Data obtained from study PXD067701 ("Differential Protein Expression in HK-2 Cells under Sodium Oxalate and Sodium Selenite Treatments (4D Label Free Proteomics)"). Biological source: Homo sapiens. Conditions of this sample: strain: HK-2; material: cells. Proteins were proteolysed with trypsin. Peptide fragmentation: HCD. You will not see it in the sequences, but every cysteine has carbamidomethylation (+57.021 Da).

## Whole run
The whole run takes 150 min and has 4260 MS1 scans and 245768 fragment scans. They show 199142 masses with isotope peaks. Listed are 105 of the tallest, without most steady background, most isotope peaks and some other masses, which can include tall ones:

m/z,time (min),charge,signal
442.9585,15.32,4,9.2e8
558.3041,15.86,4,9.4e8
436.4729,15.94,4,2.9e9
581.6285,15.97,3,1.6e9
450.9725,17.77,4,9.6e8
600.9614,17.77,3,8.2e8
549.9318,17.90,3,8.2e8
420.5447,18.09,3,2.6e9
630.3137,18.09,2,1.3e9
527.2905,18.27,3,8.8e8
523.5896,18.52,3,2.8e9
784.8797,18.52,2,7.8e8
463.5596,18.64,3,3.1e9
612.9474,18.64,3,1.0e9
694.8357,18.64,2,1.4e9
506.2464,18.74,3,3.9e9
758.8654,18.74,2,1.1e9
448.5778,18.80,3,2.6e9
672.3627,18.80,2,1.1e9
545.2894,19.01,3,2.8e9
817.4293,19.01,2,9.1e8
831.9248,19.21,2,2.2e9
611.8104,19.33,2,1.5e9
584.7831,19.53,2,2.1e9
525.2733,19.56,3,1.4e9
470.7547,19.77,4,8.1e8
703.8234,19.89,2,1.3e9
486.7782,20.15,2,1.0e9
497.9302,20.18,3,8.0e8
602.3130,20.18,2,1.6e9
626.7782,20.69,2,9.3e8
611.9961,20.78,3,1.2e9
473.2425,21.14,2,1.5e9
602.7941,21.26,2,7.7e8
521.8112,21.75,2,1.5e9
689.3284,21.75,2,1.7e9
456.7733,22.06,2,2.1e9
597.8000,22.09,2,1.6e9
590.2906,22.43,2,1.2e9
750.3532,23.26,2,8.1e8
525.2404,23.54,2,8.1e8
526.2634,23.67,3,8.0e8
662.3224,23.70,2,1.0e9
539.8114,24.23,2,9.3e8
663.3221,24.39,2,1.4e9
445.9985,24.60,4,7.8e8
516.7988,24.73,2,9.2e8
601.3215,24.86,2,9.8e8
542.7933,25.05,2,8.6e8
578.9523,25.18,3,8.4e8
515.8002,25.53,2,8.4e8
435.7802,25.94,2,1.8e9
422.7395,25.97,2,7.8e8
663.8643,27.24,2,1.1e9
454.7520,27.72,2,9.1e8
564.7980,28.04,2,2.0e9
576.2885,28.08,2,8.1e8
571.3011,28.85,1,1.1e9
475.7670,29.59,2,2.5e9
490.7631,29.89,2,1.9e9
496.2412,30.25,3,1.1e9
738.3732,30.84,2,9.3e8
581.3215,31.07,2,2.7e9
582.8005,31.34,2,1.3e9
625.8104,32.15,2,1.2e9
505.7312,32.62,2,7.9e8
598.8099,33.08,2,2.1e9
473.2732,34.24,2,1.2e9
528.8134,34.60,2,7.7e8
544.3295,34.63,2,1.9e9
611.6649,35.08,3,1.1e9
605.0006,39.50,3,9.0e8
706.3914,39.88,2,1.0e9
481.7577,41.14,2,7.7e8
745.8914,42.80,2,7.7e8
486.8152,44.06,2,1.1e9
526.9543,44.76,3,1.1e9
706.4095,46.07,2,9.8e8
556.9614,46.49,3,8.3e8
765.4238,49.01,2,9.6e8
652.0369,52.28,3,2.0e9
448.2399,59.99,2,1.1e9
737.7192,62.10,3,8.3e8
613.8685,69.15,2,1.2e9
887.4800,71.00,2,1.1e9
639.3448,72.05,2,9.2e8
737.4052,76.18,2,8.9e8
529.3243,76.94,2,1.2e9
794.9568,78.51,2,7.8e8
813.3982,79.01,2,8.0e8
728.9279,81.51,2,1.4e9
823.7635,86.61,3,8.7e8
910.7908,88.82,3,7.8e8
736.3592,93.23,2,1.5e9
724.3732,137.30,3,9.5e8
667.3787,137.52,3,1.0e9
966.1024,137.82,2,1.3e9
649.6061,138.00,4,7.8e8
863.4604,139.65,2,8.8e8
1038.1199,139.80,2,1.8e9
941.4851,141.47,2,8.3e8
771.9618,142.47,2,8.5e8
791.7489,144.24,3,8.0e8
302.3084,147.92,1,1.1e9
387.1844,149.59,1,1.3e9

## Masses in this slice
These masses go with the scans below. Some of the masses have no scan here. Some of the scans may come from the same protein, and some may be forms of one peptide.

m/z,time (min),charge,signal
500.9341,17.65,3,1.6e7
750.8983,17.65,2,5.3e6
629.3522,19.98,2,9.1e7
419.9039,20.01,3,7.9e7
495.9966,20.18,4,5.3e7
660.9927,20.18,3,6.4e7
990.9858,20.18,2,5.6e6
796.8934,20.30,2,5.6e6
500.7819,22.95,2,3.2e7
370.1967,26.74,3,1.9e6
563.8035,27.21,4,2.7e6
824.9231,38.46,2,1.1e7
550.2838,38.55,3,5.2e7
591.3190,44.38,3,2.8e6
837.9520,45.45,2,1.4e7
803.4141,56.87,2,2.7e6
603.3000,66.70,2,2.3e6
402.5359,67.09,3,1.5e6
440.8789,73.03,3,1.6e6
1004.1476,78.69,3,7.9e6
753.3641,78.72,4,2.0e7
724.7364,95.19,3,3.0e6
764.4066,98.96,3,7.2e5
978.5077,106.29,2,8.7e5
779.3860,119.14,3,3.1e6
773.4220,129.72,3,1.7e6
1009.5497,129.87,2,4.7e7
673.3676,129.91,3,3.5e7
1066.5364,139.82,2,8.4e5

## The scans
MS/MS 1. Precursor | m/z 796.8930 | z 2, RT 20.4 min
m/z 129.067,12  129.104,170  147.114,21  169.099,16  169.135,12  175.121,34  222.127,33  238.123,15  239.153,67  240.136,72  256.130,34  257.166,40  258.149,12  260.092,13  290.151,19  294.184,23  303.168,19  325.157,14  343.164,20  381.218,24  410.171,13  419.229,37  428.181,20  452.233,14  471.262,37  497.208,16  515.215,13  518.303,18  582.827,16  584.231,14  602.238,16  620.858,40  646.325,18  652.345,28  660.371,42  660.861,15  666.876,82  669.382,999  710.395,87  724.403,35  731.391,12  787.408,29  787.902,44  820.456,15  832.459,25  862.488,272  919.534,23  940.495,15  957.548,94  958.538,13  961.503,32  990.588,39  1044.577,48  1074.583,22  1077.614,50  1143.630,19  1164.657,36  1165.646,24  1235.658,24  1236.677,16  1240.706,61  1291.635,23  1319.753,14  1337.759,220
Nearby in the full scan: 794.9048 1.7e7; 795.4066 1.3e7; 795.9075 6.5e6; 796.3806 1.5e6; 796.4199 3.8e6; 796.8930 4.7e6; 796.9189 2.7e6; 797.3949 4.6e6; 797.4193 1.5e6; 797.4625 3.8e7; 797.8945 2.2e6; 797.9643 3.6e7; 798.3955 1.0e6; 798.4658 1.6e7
Best match: DSVGCLETAEEVKR
Confidence in the match: 85%
Source protein: Myosin-9 (MYH9, P35579)
Peak assignments: 175.121 [y1], 646.325 [y11²⁺], 660.371 [y5], 832.459 [y7], 961.503 [y8], 1074.583 [y9], 1291.635 [y11]

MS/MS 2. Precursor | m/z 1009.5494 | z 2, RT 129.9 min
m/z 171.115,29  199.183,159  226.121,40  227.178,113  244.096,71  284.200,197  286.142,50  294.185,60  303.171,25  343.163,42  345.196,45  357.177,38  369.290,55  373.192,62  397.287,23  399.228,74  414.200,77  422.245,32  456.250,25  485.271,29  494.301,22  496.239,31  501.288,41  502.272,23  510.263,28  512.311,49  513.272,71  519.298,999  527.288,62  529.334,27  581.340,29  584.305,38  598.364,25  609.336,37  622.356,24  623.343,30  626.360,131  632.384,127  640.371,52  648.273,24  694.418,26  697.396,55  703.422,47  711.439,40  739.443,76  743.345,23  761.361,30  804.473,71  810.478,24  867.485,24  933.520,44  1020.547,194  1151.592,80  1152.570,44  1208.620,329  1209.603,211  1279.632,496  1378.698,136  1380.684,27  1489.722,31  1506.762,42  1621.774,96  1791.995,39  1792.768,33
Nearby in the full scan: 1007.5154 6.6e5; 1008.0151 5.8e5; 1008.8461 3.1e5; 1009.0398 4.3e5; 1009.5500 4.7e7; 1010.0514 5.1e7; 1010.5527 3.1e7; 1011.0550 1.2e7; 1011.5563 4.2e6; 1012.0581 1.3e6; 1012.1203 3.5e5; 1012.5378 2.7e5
Best match: IIGLDQVAGMSETALPGAFK
Confidence in the match: 99%
Source protein: Myosin-9 (MYH9, P35579)
Peak assignments: 171.115 [int IG], 199.183 [a2], 226.121 [int PGA], 227.178 [b2], 244.096 [int DQ], 284.200 [b3], 286.142 [int GLD], 294.185 [y2], 343.163 [int DQV], 369.290 [a4], 373.192 [int PGAF], 397.287 [b4], 399.228 [int IGLD], 414.200 [int GLDQ], 422.245 [y4], 456.250 [int LDQV], 494.301 [b5-H2O], 502.272 [y5-NH3], 512.311 [b5], 519.298 [y5], 622.356 [b6-H2O], 623.343 [b6-NH3], 632.384 [y6], 640.371 [b6], 703.422 [y7], 739.443 [b7], 804.473 [y8], 810.478 [b8], 867.485 [b9], 933.520 [y9], 1020.547 [y10], 1151.592 [y11], 1208.620 [y12], 1279.632 [y13], 1378.698 [y14], 1489.722 [y15-NH3], 1506.762 [y15], 1621.774 [y16]

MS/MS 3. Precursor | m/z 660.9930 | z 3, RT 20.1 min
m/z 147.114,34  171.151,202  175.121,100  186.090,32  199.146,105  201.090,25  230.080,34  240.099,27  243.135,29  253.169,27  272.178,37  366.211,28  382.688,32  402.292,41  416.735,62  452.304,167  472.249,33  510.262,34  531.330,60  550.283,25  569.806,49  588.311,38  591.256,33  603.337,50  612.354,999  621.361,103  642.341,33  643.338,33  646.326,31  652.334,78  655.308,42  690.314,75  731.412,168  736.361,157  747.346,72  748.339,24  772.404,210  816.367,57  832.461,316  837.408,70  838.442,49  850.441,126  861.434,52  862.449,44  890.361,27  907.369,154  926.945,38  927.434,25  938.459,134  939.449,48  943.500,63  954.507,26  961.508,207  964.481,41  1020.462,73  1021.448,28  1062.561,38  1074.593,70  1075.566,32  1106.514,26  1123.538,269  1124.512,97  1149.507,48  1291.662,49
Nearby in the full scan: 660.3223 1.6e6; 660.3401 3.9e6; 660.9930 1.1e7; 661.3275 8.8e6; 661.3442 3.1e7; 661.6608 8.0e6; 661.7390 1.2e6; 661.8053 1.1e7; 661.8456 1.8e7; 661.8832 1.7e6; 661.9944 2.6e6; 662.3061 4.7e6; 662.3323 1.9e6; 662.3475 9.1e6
Compared with scan 1, the neutral mass is about 388.19 Da heavier. Recurring here: that scan's y1, y7, y8, y9, y11 and y11²⁺.
Best match: KMEDSVGCLETAEEVKR
Confidence in the match: 99%
Source protein: Myosin-9 (MYH9, P35579)
Peak assignments: 175.121 [y1], 186.090 [b3-H2O²⁺], 366.211 [y6²⁺], 402.292 [y3], 416.735 [y7²⁺], 472.249 [y8-H2O²⁺], 531.330 [y4], 591.256 [b5], 646.326 [y11²⁺], 655.308 [parent-NH3³⁺], 690.314 [b6], 731.412 [y6], 747.346 [b7], 832.461 [y7], 890.361 [b8-NH3], 907.369 [b8], 926.945 [y16²⁺], 943.500 [y8-H2O], 961.508 [y8], 1020.462 [b9], 1074.593 [y9], 1149.507 [b10], 1291.662 [y11]
Probably mixed in: VVGQTTPESFEK (2+, m/z 661.34): 147.114 [y1], 199.146 [b2], 510.262 [y4], 736.361 [y6], 837.408 [y7], 938.459 [y8], 1123.538 [y10]

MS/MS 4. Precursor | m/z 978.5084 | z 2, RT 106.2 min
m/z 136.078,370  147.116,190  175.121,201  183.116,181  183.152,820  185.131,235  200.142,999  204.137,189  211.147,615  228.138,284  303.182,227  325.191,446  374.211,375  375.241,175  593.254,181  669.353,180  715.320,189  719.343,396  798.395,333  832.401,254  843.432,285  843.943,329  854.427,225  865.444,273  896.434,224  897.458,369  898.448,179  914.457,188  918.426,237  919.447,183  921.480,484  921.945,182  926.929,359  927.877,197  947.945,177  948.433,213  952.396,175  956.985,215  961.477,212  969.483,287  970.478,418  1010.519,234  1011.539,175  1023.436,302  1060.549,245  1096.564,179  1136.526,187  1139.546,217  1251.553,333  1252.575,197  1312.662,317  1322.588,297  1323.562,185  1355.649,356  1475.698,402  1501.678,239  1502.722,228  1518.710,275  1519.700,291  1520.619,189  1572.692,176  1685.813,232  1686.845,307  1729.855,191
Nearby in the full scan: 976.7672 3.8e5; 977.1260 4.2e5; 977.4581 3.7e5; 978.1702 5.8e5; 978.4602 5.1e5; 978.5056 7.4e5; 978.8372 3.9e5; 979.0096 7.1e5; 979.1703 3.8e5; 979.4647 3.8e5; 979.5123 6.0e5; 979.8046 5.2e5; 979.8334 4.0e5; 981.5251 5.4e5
Best match: NLPIYSEEIVEMYK[+43.0058]GK
Confidence in the match: 85%
Source protein: Myosin-9 (MYH9, P35579)
Peak assignments: 136.078 [immonium Y], 147.116 [y1], 200.142 [a2], 204.137 [y2], 228.138 [b2], 325.191 [b3], 374.211 [int PIY], 375.241 [y3], 669.353 [y5], 798.395 [y6], 896.434 [b15-H2O²⁺], 897.458 [y7], 921.480 [y15²⁺], 969.483 [parent-H2O²⁺], 1010.519 [y8], 1355.649 [y11], 1501.678 [y12-NH3], 1518.710 [y12]

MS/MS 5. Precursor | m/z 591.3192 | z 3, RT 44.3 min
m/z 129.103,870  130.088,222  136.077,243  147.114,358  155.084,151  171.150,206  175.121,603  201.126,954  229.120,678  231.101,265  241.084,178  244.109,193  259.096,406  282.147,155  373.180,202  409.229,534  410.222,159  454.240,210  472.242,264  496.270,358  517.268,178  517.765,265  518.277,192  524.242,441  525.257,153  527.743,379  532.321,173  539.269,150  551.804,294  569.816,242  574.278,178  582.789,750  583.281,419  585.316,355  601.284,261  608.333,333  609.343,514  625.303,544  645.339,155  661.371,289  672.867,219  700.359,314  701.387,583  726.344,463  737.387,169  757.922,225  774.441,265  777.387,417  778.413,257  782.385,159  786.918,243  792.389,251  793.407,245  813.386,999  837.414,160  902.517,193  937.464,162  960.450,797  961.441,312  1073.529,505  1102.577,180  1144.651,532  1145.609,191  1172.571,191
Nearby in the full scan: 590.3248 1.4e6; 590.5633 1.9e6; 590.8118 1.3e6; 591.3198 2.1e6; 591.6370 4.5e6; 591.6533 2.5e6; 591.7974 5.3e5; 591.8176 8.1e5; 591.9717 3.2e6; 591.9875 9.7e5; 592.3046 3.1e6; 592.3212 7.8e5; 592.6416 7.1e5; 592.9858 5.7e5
Best match: QAVEELAEQLEQTKR
Confidence in the match: 99%
Source protein: Myosin-9 (MYH9, P35579)
Peak assignments: 175.121 [y1], 282.147 [b3-NH3], 532.321 [y4], 551.804 [y9²⁺], 585.316 [parent-H2O³⁺], 608.333 [y10²⁺], 661.371 [y5], 672.867 [y11²⁺], 737.387 [y12²⁺], 774.441 [y6], 778.413 [y13-NH3²⁺], 786.918 [y13²⁺], 902.517 [y7], 1102.577 [y9]

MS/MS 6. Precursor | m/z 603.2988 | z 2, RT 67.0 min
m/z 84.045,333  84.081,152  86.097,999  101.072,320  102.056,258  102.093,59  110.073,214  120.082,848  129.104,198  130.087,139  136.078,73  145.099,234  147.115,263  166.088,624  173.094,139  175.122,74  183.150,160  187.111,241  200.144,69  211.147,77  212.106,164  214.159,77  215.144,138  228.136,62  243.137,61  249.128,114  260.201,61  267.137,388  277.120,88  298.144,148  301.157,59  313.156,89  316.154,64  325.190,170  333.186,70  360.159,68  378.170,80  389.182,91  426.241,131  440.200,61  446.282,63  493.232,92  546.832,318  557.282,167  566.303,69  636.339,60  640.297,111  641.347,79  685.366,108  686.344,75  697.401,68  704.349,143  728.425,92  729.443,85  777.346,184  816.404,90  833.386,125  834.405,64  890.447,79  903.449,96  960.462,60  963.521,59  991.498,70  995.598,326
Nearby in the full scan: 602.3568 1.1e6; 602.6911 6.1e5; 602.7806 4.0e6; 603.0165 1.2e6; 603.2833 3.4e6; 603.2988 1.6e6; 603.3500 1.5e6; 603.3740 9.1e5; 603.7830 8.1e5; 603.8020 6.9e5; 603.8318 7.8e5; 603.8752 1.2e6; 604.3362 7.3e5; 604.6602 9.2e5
Best match: DSLIHFCWK
Confidence in the match: 99%
Source protein: Proteasomal ubiquitin receptor ADRM1 (ADRM1, Q16186)
Peak assignments: 84.081 [immonium K-NH3], 86.097 [immonium L/I], 110.073 [immonium H], 120.082 [immonium F], 129.104 [y1-H2O], 130.087 [y1-NH3], 147.115 [y1], 298.144 [b3-H2O], 316.154 [b3], 333.186 [y2], 389.182 [y5²⁺], 493.232 [y3], 566.303 [b5], 640.297 [y4], 777.346 [y5], 890.447 [y6]

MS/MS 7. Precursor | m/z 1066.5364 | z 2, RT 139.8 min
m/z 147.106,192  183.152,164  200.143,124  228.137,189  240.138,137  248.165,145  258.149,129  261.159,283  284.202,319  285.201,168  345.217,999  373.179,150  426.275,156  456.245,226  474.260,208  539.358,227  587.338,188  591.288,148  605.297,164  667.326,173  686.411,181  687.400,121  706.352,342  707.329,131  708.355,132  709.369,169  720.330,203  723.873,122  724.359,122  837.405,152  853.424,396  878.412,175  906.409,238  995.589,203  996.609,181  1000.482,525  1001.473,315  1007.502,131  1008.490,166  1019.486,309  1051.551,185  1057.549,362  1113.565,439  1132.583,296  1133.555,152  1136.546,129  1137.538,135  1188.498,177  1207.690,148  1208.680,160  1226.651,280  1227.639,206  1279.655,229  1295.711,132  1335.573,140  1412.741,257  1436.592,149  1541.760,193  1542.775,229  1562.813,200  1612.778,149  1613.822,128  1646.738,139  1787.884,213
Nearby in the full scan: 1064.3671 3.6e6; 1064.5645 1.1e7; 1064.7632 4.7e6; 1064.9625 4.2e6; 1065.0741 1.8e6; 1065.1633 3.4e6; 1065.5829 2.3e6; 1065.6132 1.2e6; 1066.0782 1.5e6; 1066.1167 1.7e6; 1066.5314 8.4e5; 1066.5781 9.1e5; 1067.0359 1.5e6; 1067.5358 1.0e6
Best match: KEDFAEWLLFFTNTENK
Confidence in the match: 99%
Source protein: Calcium uptake protein 2, mitochondrial (MICU2, Q8IYU8)
Peak assignments: 240.138 [b2-H2O], 258.149 [b2], 261.159 [y2], 373.179 [b3], 591.288 [b5], 605.297 [y5], 706.352 [y6], 720.330 [b6], 853.424 [y7], 878.412 [a7], 906.409 [b7], 1000.482 [y8], 1001.473 [b8-H2O], 1019.486 [b8], 1057.549 [parent-H2O²⁺], 1113.565 [y9], 1132.583 [b9], 1226.651 [y10], 1279.655 [b10], 1412.741 [y11], 1541.760 [y12], 1542.775 [y12 isotope]

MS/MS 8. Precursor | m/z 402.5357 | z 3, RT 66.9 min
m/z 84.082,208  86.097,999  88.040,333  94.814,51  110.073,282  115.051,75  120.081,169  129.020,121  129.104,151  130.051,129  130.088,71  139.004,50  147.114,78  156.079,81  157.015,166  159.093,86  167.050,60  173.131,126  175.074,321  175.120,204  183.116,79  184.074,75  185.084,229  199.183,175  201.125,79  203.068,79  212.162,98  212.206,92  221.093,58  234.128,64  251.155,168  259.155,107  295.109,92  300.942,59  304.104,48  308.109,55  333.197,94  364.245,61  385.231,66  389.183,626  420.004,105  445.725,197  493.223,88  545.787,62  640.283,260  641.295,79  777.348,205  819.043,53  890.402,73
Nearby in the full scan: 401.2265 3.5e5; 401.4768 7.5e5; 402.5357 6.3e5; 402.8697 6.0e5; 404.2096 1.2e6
Same neutral mass as scan 6, at another charge and at about the same time. Recurring here: that scan's y1, y3, y4, y5 and y5²⁺.
Best match: DSLIHFCWK
Confidence in the match: 99%
Source protein: Proteasomal ubiquitin receptor ADRM1 (ADRM1, Q16186)
Peak assignments: 84.082 [immonium K-NH3], 86.097 [immonium L/I], 88.040 [a1], 110.073 [immonium H], 120.081 [immonium F], 129.104 [y1-H2O], 130.088 [y1-NH3], 147.114 [y1], 159.093 [immonium W], 173.131 [int SL-CO], 175.074 [a2], 183.116 [int SL-H2O], 201.125 [int SL], 203.068 [b2], 251.155 [int IH], 308.109 [int FC], 333.197 [y2], 389.183 [y5²⁺], 445.725 [y6²⁺], 493.223 [y3], 545.787 [y8²⁺], 640.283 [y4], 777.348 [y5]

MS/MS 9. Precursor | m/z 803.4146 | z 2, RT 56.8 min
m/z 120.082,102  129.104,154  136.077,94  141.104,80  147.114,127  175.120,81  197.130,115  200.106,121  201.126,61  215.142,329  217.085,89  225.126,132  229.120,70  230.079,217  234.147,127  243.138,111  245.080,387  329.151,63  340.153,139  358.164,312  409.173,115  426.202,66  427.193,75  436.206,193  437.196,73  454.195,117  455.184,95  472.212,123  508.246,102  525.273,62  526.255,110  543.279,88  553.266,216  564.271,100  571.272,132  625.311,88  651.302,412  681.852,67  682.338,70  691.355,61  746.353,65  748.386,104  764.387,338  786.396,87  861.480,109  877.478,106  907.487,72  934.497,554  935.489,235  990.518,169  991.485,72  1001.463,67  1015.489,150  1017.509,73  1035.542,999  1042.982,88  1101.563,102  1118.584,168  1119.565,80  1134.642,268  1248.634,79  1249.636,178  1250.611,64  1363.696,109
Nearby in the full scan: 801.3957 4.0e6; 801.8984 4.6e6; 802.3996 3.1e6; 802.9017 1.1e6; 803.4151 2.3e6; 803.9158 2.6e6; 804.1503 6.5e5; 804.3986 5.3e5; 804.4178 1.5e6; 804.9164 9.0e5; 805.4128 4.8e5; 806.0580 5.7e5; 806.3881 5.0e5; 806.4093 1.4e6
Best match: ELDNVTGLLSQSDSK
Confidence in the match: 99%
Source protein: Myosin-9 (MYH9, P35579)
Peak assignments: 129.104 [y1-H2O], 147.114 [y1], 201.126 [int VT], 215.142 [a2], 225.126 [b2-H2O], 229.120 [int LD], 230.079 [int DN], 234.147 [y2], 243.138 [b2], 329.151 [int DNV], 340.153 [b3-H2O], 358.164 [b3], 436.206 [y4], 454.195 [b4-H2O], 455.184 [b4-NH3], 472.212 [b4], 553.266 [b5-H2O], 564.271 [y5], 571.272 [b5], 651.302 [y6], 682.338 [y13²⁺], 746.353 [y7-H2O], 764.387 [y7], 877.478 [y8], 934.497 [y9], 1017.509 [y10-H2O], 1035.542 [y10], 1248.634 [y12], 1363.696 [y13]

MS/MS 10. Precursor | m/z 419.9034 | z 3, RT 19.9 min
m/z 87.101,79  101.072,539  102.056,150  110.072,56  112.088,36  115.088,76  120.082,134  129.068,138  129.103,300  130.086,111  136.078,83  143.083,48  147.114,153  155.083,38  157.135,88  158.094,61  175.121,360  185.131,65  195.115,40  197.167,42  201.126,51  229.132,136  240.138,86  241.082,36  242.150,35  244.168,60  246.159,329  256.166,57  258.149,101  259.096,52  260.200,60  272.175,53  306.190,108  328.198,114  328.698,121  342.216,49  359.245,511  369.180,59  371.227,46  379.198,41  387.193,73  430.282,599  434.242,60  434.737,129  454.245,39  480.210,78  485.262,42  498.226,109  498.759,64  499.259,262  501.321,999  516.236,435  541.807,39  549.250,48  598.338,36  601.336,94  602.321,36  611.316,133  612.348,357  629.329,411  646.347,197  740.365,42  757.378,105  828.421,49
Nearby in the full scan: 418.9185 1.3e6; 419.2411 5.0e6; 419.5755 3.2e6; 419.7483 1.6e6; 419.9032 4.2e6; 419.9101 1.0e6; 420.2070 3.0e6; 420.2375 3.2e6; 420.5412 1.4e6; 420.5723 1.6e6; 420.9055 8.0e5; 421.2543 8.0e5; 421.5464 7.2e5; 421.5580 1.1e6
Best match: KEEELQAALAR
Confidence in the match: 99%
Source protein: Myosin-9 (MYH9, P35579) (or a close relative)
Peak assignments: 101.072 [immonium Q], 102.056 [immonium E], 112.088 [immonium R-NH3], 115.088 [int AA-CO], 143.083 [int AA], 157.135 [int AL-CO], 158.094 [y1-NH3], 175.121 [y1], 185.131 [int AL], 229.132 [y2-NH3], 240.138 [b2-H2O], 246.159 [y2], 256.166 [int AAL], 258.149 [b2], 259.096 [int EE], 342.216 [y3-NH3], 359.245 [y3], 369.180 [b3-H2O], 379.198 [b6²⁺], 387.193 [b3], 430.282 [y4], 498.226 [b4-H2O], 501.321 [y5], 516.236 [b4], 611.316 [b5-H2O], 612.348 [y6-NH3], 757.378 [b6], 828.421 [b7]

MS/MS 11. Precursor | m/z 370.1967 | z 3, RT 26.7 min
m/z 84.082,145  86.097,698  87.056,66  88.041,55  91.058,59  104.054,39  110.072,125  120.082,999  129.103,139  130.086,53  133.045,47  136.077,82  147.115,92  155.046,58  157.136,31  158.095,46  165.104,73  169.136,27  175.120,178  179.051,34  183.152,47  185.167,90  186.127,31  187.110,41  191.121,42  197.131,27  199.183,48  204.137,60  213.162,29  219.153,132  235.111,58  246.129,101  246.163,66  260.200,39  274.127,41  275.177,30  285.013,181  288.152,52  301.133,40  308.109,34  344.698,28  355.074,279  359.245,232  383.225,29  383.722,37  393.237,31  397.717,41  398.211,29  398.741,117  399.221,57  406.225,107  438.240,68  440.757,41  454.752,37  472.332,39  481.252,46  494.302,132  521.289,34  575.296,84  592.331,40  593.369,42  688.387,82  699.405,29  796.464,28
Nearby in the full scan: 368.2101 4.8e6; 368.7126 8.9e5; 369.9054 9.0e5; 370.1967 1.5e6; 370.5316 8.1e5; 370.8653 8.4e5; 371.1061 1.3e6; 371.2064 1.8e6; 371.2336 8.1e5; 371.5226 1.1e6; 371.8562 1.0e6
Best match: FCIIHYAGK
Confidence in the match: 99%
Source protein: Myosin-9 (MYH9, P35579) (or a close relative)
Peak assignments: 84.082 [immonium K-NH3], 86.097 [immonium L/I], 110.072 [immonium H], 120.082 [immonium F], 129.103 [y1-H2O], 130.086 [y1-NH3], 133.045 [immonium C(cam)], 136.077 [immonium Y], 147.115 [y1], 186.127 [y2-H2O], 187.110 [y2-NH3], 204.137 [y2], 235.111 [int YA], 246.129 [int CI-CO], 274.127 [int CI], 275.177 [y3], 288.152 [y5²⁺], 301.133 [int HY], 308.109 [b2], 344.698 [y6²⁺], 438.240 [y4], 481.252 [y8²⁺], 575.296 [y5], 688.387 [y6]

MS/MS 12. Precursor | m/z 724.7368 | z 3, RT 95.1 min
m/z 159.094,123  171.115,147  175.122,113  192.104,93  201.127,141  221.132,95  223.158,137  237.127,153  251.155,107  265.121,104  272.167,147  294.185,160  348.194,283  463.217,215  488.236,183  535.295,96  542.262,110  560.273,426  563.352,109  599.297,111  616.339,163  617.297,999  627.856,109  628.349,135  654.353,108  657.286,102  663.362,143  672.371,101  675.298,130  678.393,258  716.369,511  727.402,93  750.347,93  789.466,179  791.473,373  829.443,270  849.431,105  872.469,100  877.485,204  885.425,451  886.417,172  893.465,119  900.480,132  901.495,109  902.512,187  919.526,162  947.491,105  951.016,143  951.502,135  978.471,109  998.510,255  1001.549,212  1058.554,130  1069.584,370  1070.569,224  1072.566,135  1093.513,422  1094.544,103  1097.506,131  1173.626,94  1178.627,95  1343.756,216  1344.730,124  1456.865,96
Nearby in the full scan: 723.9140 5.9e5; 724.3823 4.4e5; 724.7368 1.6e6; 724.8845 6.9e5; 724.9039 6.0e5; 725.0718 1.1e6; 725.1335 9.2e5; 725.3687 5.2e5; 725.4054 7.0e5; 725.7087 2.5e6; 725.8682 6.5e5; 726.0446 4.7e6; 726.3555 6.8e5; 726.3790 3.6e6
Best match: GLTFTLRPGEVTALVGPN[+0.9840]GSGK
Confidence in the match: 98%
Source protein: Antigen peptide transporter 1 (TAP1, Q03518) (or a close relative)
Peak assignments: 171.115 [b2], 201.127 [int VT], 272.167 [b3], 348.194 [y4], 463.217 [y5], 542.262 [y6-H2O], 560.273 [y6], 617.297 [y7], 627.856 [b12-H2O²⁺], 628.349 [b12-NH3²⁺], 663.362 [b13-H2O²⁺], 672.371 [b13²⁺], 716.369 [y8], 789.466 [b7], 829.443 [y9], 877.485 [y18²⁺], 900.480 [y10], 951.016 [y19²⁺], 1001.549 [y20²⁺], 1072.566 [b10], 1343.756 [b13]

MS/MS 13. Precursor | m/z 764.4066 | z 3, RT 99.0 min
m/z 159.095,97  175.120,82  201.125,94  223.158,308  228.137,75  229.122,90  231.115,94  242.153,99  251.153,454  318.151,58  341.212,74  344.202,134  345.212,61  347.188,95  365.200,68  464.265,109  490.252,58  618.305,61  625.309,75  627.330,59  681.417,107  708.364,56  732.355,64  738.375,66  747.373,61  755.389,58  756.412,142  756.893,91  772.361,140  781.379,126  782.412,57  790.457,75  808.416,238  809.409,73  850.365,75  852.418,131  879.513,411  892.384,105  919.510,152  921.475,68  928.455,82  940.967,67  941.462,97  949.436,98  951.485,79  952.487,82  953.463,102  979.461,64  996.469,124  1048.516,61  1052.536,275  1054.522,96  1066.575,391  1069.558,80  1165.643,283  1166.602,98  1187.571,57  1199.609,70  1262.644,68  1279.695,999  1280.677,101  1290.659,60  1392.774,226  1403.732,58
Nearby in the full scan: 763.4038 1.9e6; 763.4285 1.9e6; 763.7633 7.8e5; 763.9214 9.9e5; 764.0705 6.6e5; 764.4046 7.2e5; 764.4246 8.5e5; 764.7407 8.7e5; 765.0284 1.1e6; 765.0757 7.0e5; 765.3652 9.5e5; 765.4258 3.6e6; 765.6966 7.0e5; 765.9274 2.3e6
Best match: LQVELDNVTGLLSQSDSKSSK[+43.0058]
Confidence in the match: 40%
Source protein: Myosin-9 (MYH9, P35579), if the peptide is right
Peak assignments: 242.153 [b2], 341.212 [b3], 781.379 [y7], 979.461 [y9-NH3], 996.469 [y9], 1052.536 [b10-NH3], 1069.558 [b10], 1165.643 [b11-NH3], 1262.644 [y12-NH3]

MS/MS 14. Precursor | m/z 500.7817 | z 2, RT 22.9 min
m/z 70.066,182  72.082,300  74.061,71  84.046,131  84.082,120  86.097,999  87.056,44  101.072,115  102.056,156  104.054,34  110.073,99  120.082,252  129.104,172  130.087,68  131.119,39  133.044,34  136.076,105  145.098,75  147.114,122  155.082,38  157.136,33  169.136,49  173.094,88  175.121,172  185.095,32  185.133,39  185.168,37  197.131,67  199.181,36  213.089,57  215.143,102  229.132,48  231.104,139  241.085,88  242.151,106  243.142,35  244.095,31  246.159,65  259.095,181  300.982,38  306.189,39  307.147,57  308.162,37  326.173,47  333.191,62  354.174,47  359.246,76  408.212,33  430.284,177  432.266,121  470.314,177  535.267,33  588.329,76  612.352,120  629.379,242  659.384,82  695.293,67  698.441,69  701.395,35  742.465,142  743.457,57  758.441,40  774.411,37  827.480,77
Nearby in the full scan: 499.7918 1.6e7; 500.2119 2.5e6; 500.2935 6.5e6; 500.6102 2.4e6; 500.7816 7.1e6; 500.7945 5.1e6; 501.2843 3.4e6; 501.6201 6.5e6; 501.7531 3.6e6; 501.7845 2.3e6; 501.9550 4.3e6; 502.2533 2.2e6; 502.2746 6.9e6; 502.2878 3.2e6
Relative to scan 10, this peptide measures about 257.14 Da lighter. The peaks in common include that scan's y1, y2, y3 and y4. Shifted by that mass: scan 10's b4 to 259.095 (b2 here).
Best match: EELQAALAR
Confidence in the match: 99%
Source protein: Myosin-9 (MYH9, P35579) (or a close relative)
Peak assignments: 84.046 [immonium E-H2O], 86.097 [immonium L/I], 101.072 [immonium Q], 102.056 [a1], 175.121 [y1], 229.132 [y2-NH3], 231.104 [a2], 241.085 [b2-H2O], 246.159 [y2], 259.095 [b2], 354.174 [b3-H2O], 359.246 [y3], 430.284 [y4], 612.352 [y6-NH3], 629.379 [y6], 742.465 [y7]

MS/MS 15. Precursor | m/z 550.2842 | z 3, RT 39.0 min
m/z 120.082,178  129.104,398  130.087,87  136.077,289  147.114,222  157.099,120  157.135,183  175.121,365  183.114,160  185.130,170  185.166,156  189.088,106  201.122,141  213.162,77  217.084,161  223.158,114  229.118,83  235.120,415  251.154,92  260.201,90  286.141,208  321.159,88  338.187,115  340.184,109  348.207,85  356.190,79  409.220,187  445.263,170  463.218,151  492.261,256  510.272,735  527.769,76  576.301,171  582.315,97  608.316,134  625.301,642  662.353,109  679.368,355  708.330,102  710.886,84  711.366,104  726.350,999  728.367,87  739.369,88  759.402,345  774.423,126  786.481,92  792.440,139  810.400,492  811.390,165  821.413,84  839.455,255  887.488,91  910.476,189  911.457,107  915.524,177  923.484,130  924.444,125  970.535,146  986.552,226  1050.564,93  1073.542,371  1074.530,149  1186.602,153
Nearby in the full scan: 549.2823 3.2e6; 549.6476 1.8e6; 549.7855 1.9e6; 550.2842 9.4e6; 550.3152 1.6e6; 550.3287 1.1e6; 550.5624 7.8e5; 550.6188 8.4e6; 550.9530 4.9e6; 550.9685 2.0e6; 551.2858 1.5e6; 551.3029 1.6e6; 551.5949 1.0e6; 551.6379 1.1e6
Best match: MPPHIYAITDTAYR
Confidence in the match: 99%
Source protein: Myosin-9 (MYH9, P35579)
Peak assignments: 136.077 [immonium Y], 157.135 [int AI-CO], 175.121 [y1], 185.130 [int AI], 189.088 [int TD-CO], 217.084 [int TD], 223.158 [int HI-CO], 235.120 [int PH], 251.154 [int HI], 321.159 [y2-NH3], 338.187 [y2], 348.207 [int PHI], 409.220 [y3], 445.263 [int PPHI], 463.218 [b4], 492.261 [y4-H2O], 510.272 [y4], 576.301 [b5], 625.301 [y5], 662.353 [y11²⁺], 679.368 [int PPHIYA], 708.330 [y6-H2O], 710.886 [y12²⁺], 726.350 [y6], 739.369 [b6], 759.402 [y13²⁺], 810.400 [b7], 821.413 [y7-H2O], 910.476 [y8], 923.484 [b8], 1073.542 [y9], 1186.602 [y10]

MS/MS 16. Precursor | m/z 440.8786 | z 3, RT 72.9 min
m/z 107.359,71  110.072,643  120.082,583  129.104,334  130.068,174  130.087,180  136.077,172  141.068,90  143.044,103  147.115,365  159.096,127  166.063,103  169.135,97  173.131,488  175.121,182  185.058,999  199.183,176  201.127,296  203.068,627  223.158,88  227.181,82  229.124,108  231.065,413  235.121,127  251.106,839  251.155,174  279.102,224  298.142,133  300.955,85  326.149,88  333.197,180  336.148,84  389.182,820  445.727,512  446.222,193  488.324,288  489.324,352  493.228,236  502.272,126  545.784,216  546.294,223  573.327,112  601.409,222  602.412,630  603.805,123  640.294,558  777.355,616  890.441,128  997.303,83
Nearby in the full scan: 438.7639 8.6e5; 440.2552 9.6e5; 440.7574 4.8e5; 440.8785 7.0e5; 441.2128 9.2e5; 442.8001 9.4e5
Relative to scan 8, the neutral mass is about 115.03 Da heavier. Shared peaks include scan 8's y1, y2, y3, y4, y5, y5²⁺, y6²⁺ and y8²⁺.
Best match: DDSLIHFCWK
Confidence in the match: 99%
Source protein: Proteasomal ubiquitin receptor ADRM1 (ADRM1, Q16186)
Peak assignments: 110.072 [immonium H], 120.082 [immonium F], 129.104 [y1-H2O], 130.087 [y1-NH3], 147.115 [y1], 159.096 [immonium W], 173.131 [int SL-CO], 201.127 [int SL], 203.068 [a2], 223.158 [int IH-CO], 231.065 [b2], 251.155 [int IH], 333.197 [y2], 389.182 [y5²⁺], 445.727 [y6²⁺], 493.228 [y3], 502.272 [y7²⁺], 545.784 [y8²⁺], 640.294 [y4], 777.355 [y5], 890.441 [y6]

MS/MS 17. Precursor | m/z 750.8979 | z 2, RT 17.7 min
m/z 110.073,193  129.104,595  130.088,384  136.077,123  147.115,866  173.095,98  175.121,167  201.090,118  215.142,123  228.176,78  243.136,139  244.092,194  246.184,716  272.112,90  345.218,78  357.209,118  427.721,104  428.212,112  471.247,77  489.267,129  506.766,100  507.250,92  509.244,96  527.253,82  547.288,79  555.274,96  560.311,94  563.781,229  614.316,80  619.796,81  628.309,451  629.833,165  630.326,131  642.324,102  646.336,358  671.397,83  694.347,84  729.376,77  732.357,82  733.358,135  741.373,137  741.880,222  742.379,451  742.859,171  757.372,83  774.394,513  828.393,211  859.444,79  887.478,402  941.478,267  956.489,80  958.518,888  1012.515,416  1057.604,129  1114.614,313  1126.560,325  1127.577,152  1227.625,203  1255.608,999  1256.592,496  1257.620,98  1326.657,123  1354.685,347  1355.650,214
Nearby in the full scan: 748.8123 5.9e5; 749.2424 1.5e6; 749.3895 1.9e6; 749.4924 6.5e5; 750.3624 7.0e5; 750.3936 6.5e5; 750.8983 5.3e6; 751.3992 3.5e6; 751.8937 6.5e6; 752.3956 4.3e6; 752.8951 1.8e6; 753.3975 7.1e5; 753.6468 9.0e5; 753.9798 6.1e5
Best match: LENERGELANEVK
Confidence in the match: 99%
Source protein: Myosin-9 (MYH9, P35579)
Peak assignments: 129.104 [y1-H2O], 130.088 [y1-NH3], 147.115 [y1], 215.142 [a2], 243.136 [b2], 246.184 [y2], 357.209 [y3-H2O], 471.247 [b8²⁺], 489.267 [y4], 506.766 [b9²⁺], 555.274 [b10-NH3²⁺], 560.311 [y5], 563.781 [b10²⁺], 619.796 [b11-NH3²⁺], 628.309 [b11²⁺], 629.833 [y11²⁺], 642.324 [b5], 694.347 [y12²⁺], 741.880 [parent-H2O²⁺], 742.379 [parent-NH3²⁺], 828.393 [b7], 859.444 [y8], 941.478 [b8], 1012.515 [b9], 1126.560 [b10], 1127.577 [y10-NH3], 1255.608 [b11], 1354.685 [b12]

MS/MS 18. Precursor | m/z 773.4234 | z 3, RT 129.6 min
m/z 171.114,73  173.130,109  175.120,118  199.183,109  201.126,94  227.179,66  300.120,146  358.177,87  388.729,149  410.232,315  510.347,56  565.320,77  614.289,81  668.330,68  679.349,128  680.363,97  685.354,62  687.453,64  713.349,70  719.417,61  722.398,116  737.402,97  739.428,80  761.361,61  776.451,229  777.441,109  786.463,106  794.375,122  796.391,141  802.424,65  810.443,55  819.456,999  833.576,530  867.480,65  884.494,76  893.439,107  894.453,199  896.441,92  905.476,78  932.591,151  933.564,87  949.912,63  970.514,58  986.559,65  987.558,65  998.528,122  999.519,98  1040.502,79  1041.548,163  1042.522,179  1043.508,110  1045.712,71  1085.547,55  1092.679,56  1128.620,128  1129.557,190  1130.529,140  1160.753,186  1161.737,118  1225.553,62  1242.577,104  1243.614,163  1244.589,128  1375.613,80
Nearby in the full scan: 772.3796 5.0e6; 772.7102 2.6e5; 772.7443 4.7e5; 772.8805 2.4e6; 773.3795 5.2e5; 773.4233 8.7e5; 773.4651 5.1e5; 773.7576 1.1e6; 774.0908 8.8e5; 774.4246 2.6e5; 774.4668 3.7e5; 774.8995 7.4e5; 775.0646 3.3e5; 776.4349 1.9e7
Best match: IIGLDQVAGMSETALPGAFK[+43.0058]TR
Confidence in the match: 40%
Source protein: Myosin-9 (MYH9, P35579), if the peptide is right
Peak assignments: 175.120 [y1], 199.183 [a2], 227.179 [b2], 410.232 [y7²⁺], 722.398 [y6], 739.428 [b7], 802.424 [y7-NH3], 819.456 [y7], 867.480 [b9], 986.559 [y9-NH3], 987.558 [y9-NH3 isotope], 998.528 [b10], 1085.547 [b11]

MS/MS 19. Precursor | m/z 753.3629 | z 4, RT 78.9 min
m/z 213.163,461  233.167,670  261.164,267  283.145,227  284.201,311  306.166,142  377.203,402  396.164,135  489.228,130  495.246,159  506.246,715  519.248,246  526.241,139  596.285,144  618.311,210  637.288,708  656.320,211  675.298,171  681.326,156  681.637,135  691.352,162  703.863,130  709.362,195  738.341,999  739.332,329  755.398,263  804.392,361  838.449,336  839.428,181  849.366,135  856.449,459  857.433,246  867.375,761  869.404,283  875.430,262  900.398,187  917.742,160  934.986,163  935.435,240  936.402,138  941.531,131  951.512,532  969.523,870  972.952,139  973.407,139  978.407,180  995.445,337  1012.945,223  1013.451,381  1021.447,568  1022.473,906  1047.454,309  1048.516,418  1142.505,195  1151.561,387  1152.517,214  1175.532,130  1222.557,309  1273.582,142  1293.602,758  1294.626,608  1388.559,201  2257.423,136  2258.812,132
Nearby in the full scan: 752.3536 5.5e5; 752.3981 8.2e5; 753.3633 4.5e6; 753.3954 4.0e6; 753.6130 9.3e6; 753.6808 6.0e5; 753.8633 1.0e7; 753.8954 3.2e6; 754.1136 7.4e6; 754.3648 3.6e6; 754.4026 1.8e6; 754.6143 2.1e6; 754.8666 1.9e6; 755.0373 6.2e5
Best match: FLSNGHVTIPGQQDKDMFQETMEAMR
Confidence in the match: 99%
Source protein: Myosin-9 (MYH9, P35579)
Peak assignments: 233.167 [a2], 261.164 [b2], 283.145 [int PGQ], 306.166 [y2], 377.203 [y3], 396.164 [int SNGH], 506.246 [y4], 519.248 [b5], 637.288 [y5], 656.320 [b6], 738.341 [y6], 755.398 [b7], 839.428 [b8-NH3], 849.366 [y7-H2O], 856.449 [b8], 867.375 [y7], 941.531 [a9], 951.512 [b9-H2O], 969.523 [b9], 978.407 [y8-NH3], 995.445 [y8], 1012.945 [y17-NH3²⁺], 1013.451 [y17-NH3²⁺ isotope], 1021.447 [y17²⁺], 1142.505 [y9], 1388.559 [y11]

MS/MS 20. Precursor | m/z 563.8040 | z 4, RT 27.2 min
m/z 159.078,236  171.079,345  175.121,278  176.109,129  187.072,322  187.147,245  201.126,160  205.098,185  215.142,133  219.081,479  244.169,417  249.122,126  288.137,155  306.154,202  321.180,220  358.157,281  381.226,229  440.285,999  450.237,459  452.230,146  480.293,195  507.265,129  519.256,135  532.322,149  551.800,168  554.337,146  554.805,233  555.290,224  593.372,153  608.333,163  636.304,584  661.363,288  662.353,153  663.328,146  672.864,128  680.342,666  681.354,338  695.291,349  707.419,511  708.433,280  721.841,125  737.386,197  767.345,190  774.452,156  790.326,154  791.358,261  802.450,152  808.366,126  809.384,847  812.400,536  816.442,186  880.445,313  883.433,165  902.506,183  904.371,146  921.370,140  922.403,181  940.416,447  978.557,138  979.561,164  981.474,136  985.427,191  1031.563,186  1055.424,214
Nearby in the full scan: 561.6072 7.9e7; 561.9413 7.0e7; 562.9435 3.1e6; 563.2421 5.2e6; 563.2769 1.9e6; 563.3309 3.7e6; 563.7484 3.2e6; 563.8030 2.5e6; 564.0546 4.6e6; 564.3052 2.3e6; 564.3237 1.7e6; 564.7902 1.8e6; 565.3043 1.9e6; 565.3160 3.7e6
Relative to scan 5, this peptide measures about 480.25 Da heavier. The peaks in common include that scan's y4, y5, y6, y7, y9²⁺, y10²⁺, y11²⁺ and y12²⁺.
Best match: QKHSQAVEELAEQLEQTKR
Confidence in the match: 99%
Source protein: Myosin-9 (MYH9, P35579)
Peak assignments: 175.121 [y1], 507.265 [y8-H2O²⁺], 519.256 [b9²⁺], 532.322 [y4], 551.800 [y9²⁺], 608.333 [y10²⁺], 661.363 [y5], 662.353 [b6-H2O], 663.328 [b6-NH3], 672.864 [y11²⁺], 680.342 [b6], 737.386 [y12²⁺], 774.452 [y6], 902.506 [y7], 1031.563 [y8]

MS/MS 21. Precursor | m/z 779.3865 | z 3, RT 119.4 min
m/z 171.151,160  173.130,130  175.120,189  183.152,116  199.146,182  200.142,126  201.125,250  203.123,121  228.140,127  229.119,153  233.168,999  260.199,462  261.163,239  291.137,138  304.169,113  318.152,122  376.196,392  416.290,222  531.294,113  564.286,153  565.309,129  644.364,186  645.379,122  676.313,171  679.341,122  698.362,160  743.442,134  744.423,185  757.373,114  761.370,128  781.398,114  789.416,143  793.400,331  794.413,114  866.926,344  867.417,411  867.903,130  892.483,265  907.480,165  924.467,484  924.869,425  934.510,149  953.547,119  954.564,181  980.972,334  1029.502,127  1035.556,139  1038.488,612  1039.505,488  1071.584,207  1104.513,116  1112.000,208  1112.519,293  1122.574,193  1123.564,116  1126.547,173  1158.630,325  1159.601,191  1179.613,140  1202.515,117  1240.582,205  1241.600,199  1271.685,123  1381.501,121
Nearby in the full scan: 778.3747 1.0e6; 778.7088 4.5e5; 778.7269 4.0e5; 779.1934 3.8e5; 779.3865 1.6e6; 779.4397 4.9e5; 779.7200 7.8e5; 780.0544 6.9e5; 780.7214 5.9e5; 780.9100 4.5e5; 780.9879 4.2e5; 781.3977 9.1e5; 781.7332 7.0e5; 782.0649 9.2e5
Best match: IFDLDGDECLSHEEFLGVLK
Confidence in the match: 99%
Source protein: Calcium uptake protein 2, mitochondrial (MICU2, Q8IYU8)
Peak assignments: 233.168 [a2], 260.199 [y2], 261.163 [b2], 416.290 [y4], 866.926 [y15²⁺], 934.510 [y8], 980.972 [y17²⁺], 1038.488 [y18²⁺], 1071.584 [y9], 1112.000 [y19²⁺], 1158.630 [y10], 1271.685 [y11]

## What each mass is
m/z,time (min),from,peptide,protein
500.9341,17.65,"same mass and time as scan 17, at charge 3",LENERGELANEVK,MYH9
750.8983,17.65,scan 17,LENERGELANEVK,MYH9
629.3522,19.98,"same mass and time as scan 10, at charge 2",KEEELQAALAR,MYH9 (or a close relative)
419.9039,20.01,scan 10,KEEELQAALAR,MYH9 (or a close relative)
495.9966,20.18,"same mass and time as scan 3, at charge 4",KMEDSVGCLETAEEVKR,MYH9
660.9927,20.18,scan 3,KMEDSVGCLETAEEVKR,MYH9
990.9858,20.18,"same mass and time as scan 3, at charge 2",KMEDSVGCLETAEEVKR,MYH9
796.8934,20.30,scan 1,DSVGCLETAEEVKR,MYH9
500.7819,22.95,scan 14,EELQAALAR,MYH9 (or a close relative)
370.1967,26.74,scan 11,FCIIHYAGK,MYH9 (or a close relative)
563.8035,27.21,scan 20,QKHSQAVEELAEQLEQTKR,MYH9
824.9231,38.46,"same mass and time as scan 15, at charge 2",MPPHIYAITDTAYR,MYH9
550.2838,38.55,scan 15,MPPHIYAITDTAYR,MYH9
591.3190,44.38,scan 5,QAVEELAEQLEQTKR,MYH9
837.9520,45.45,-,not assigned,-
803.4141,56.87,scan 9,ELDNVTGLLSQSDSK,MYH9
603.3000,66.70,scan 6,DSLIHFCWK,ADRM1
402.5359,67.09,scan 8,DSLIHFCWK,ADRM1
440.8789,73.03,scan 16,DDSLIHFCWK,ADRM1
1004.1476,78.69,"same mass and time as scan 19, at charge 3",FLSNGHVTIPGQQDKDMFQETMEAMR,MYH9
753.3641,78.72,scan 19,FLSNGHVTIPGQQDKDMFQETMEAMR,MYH9
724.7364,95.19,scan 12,GLTFTLRPGEVTALVGPN[+0.9840]GSGK,TAP1 (or a close relative)
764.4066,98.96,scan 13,LQVELDNVTGLLSQSDSKSSK[+43.0058] (only a guess),"MYH9, if the peptide is right"
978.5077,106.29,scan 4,NLPIYSEEIVEMYK[+43.0058]GK,MYH9
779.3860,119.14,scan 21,IFDLDGDECLSHEEFLGVLK,MICU2
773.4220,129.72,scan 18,IIGLDQVAGMSETALPGAFK[+43.0058]TR (only a guess),"MYH9, if the peptide is right"
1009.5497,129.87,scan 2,IIGLDQVAGMSETALPGAFK,MYH9
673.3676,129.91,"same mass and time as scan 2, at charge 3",IIGLDQVAGMSETALPGAFK,MYH9
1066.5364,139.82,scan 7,KEDFAEWLLFFTNTENK,MICU2

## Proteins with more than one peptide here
- Scans 1, 2, 3, 4, 5, 9, 10, 11, 14, 15, 17, 19 and 20: 13 peptides of Myosin-9 (MYH9, P35579). These scans cover residues 126-141, 146-159, 302-327, 568-576, 618-637, 1081-1091, 1192-1210, 1222-1234, 1281-1295 and 1372-1388 of its 1960 residues. 3 of the peptides could also come from a close relative. Scans 13 and 18 may belong here too.
- Scans 6, 8 and 16: 2 peptides of Proteasomal ubiquitin receptor ADRM1 (ADRM1, Q16186). These scans cover residues 53-62 of its 407 residues.
- Scans 7 and 21: 2 peptides of Calcium uptake protein 2, mitochondrial (MICU2, Q8IYU8). These scans cover residues 280-296 and 373-392 of its 434 residues.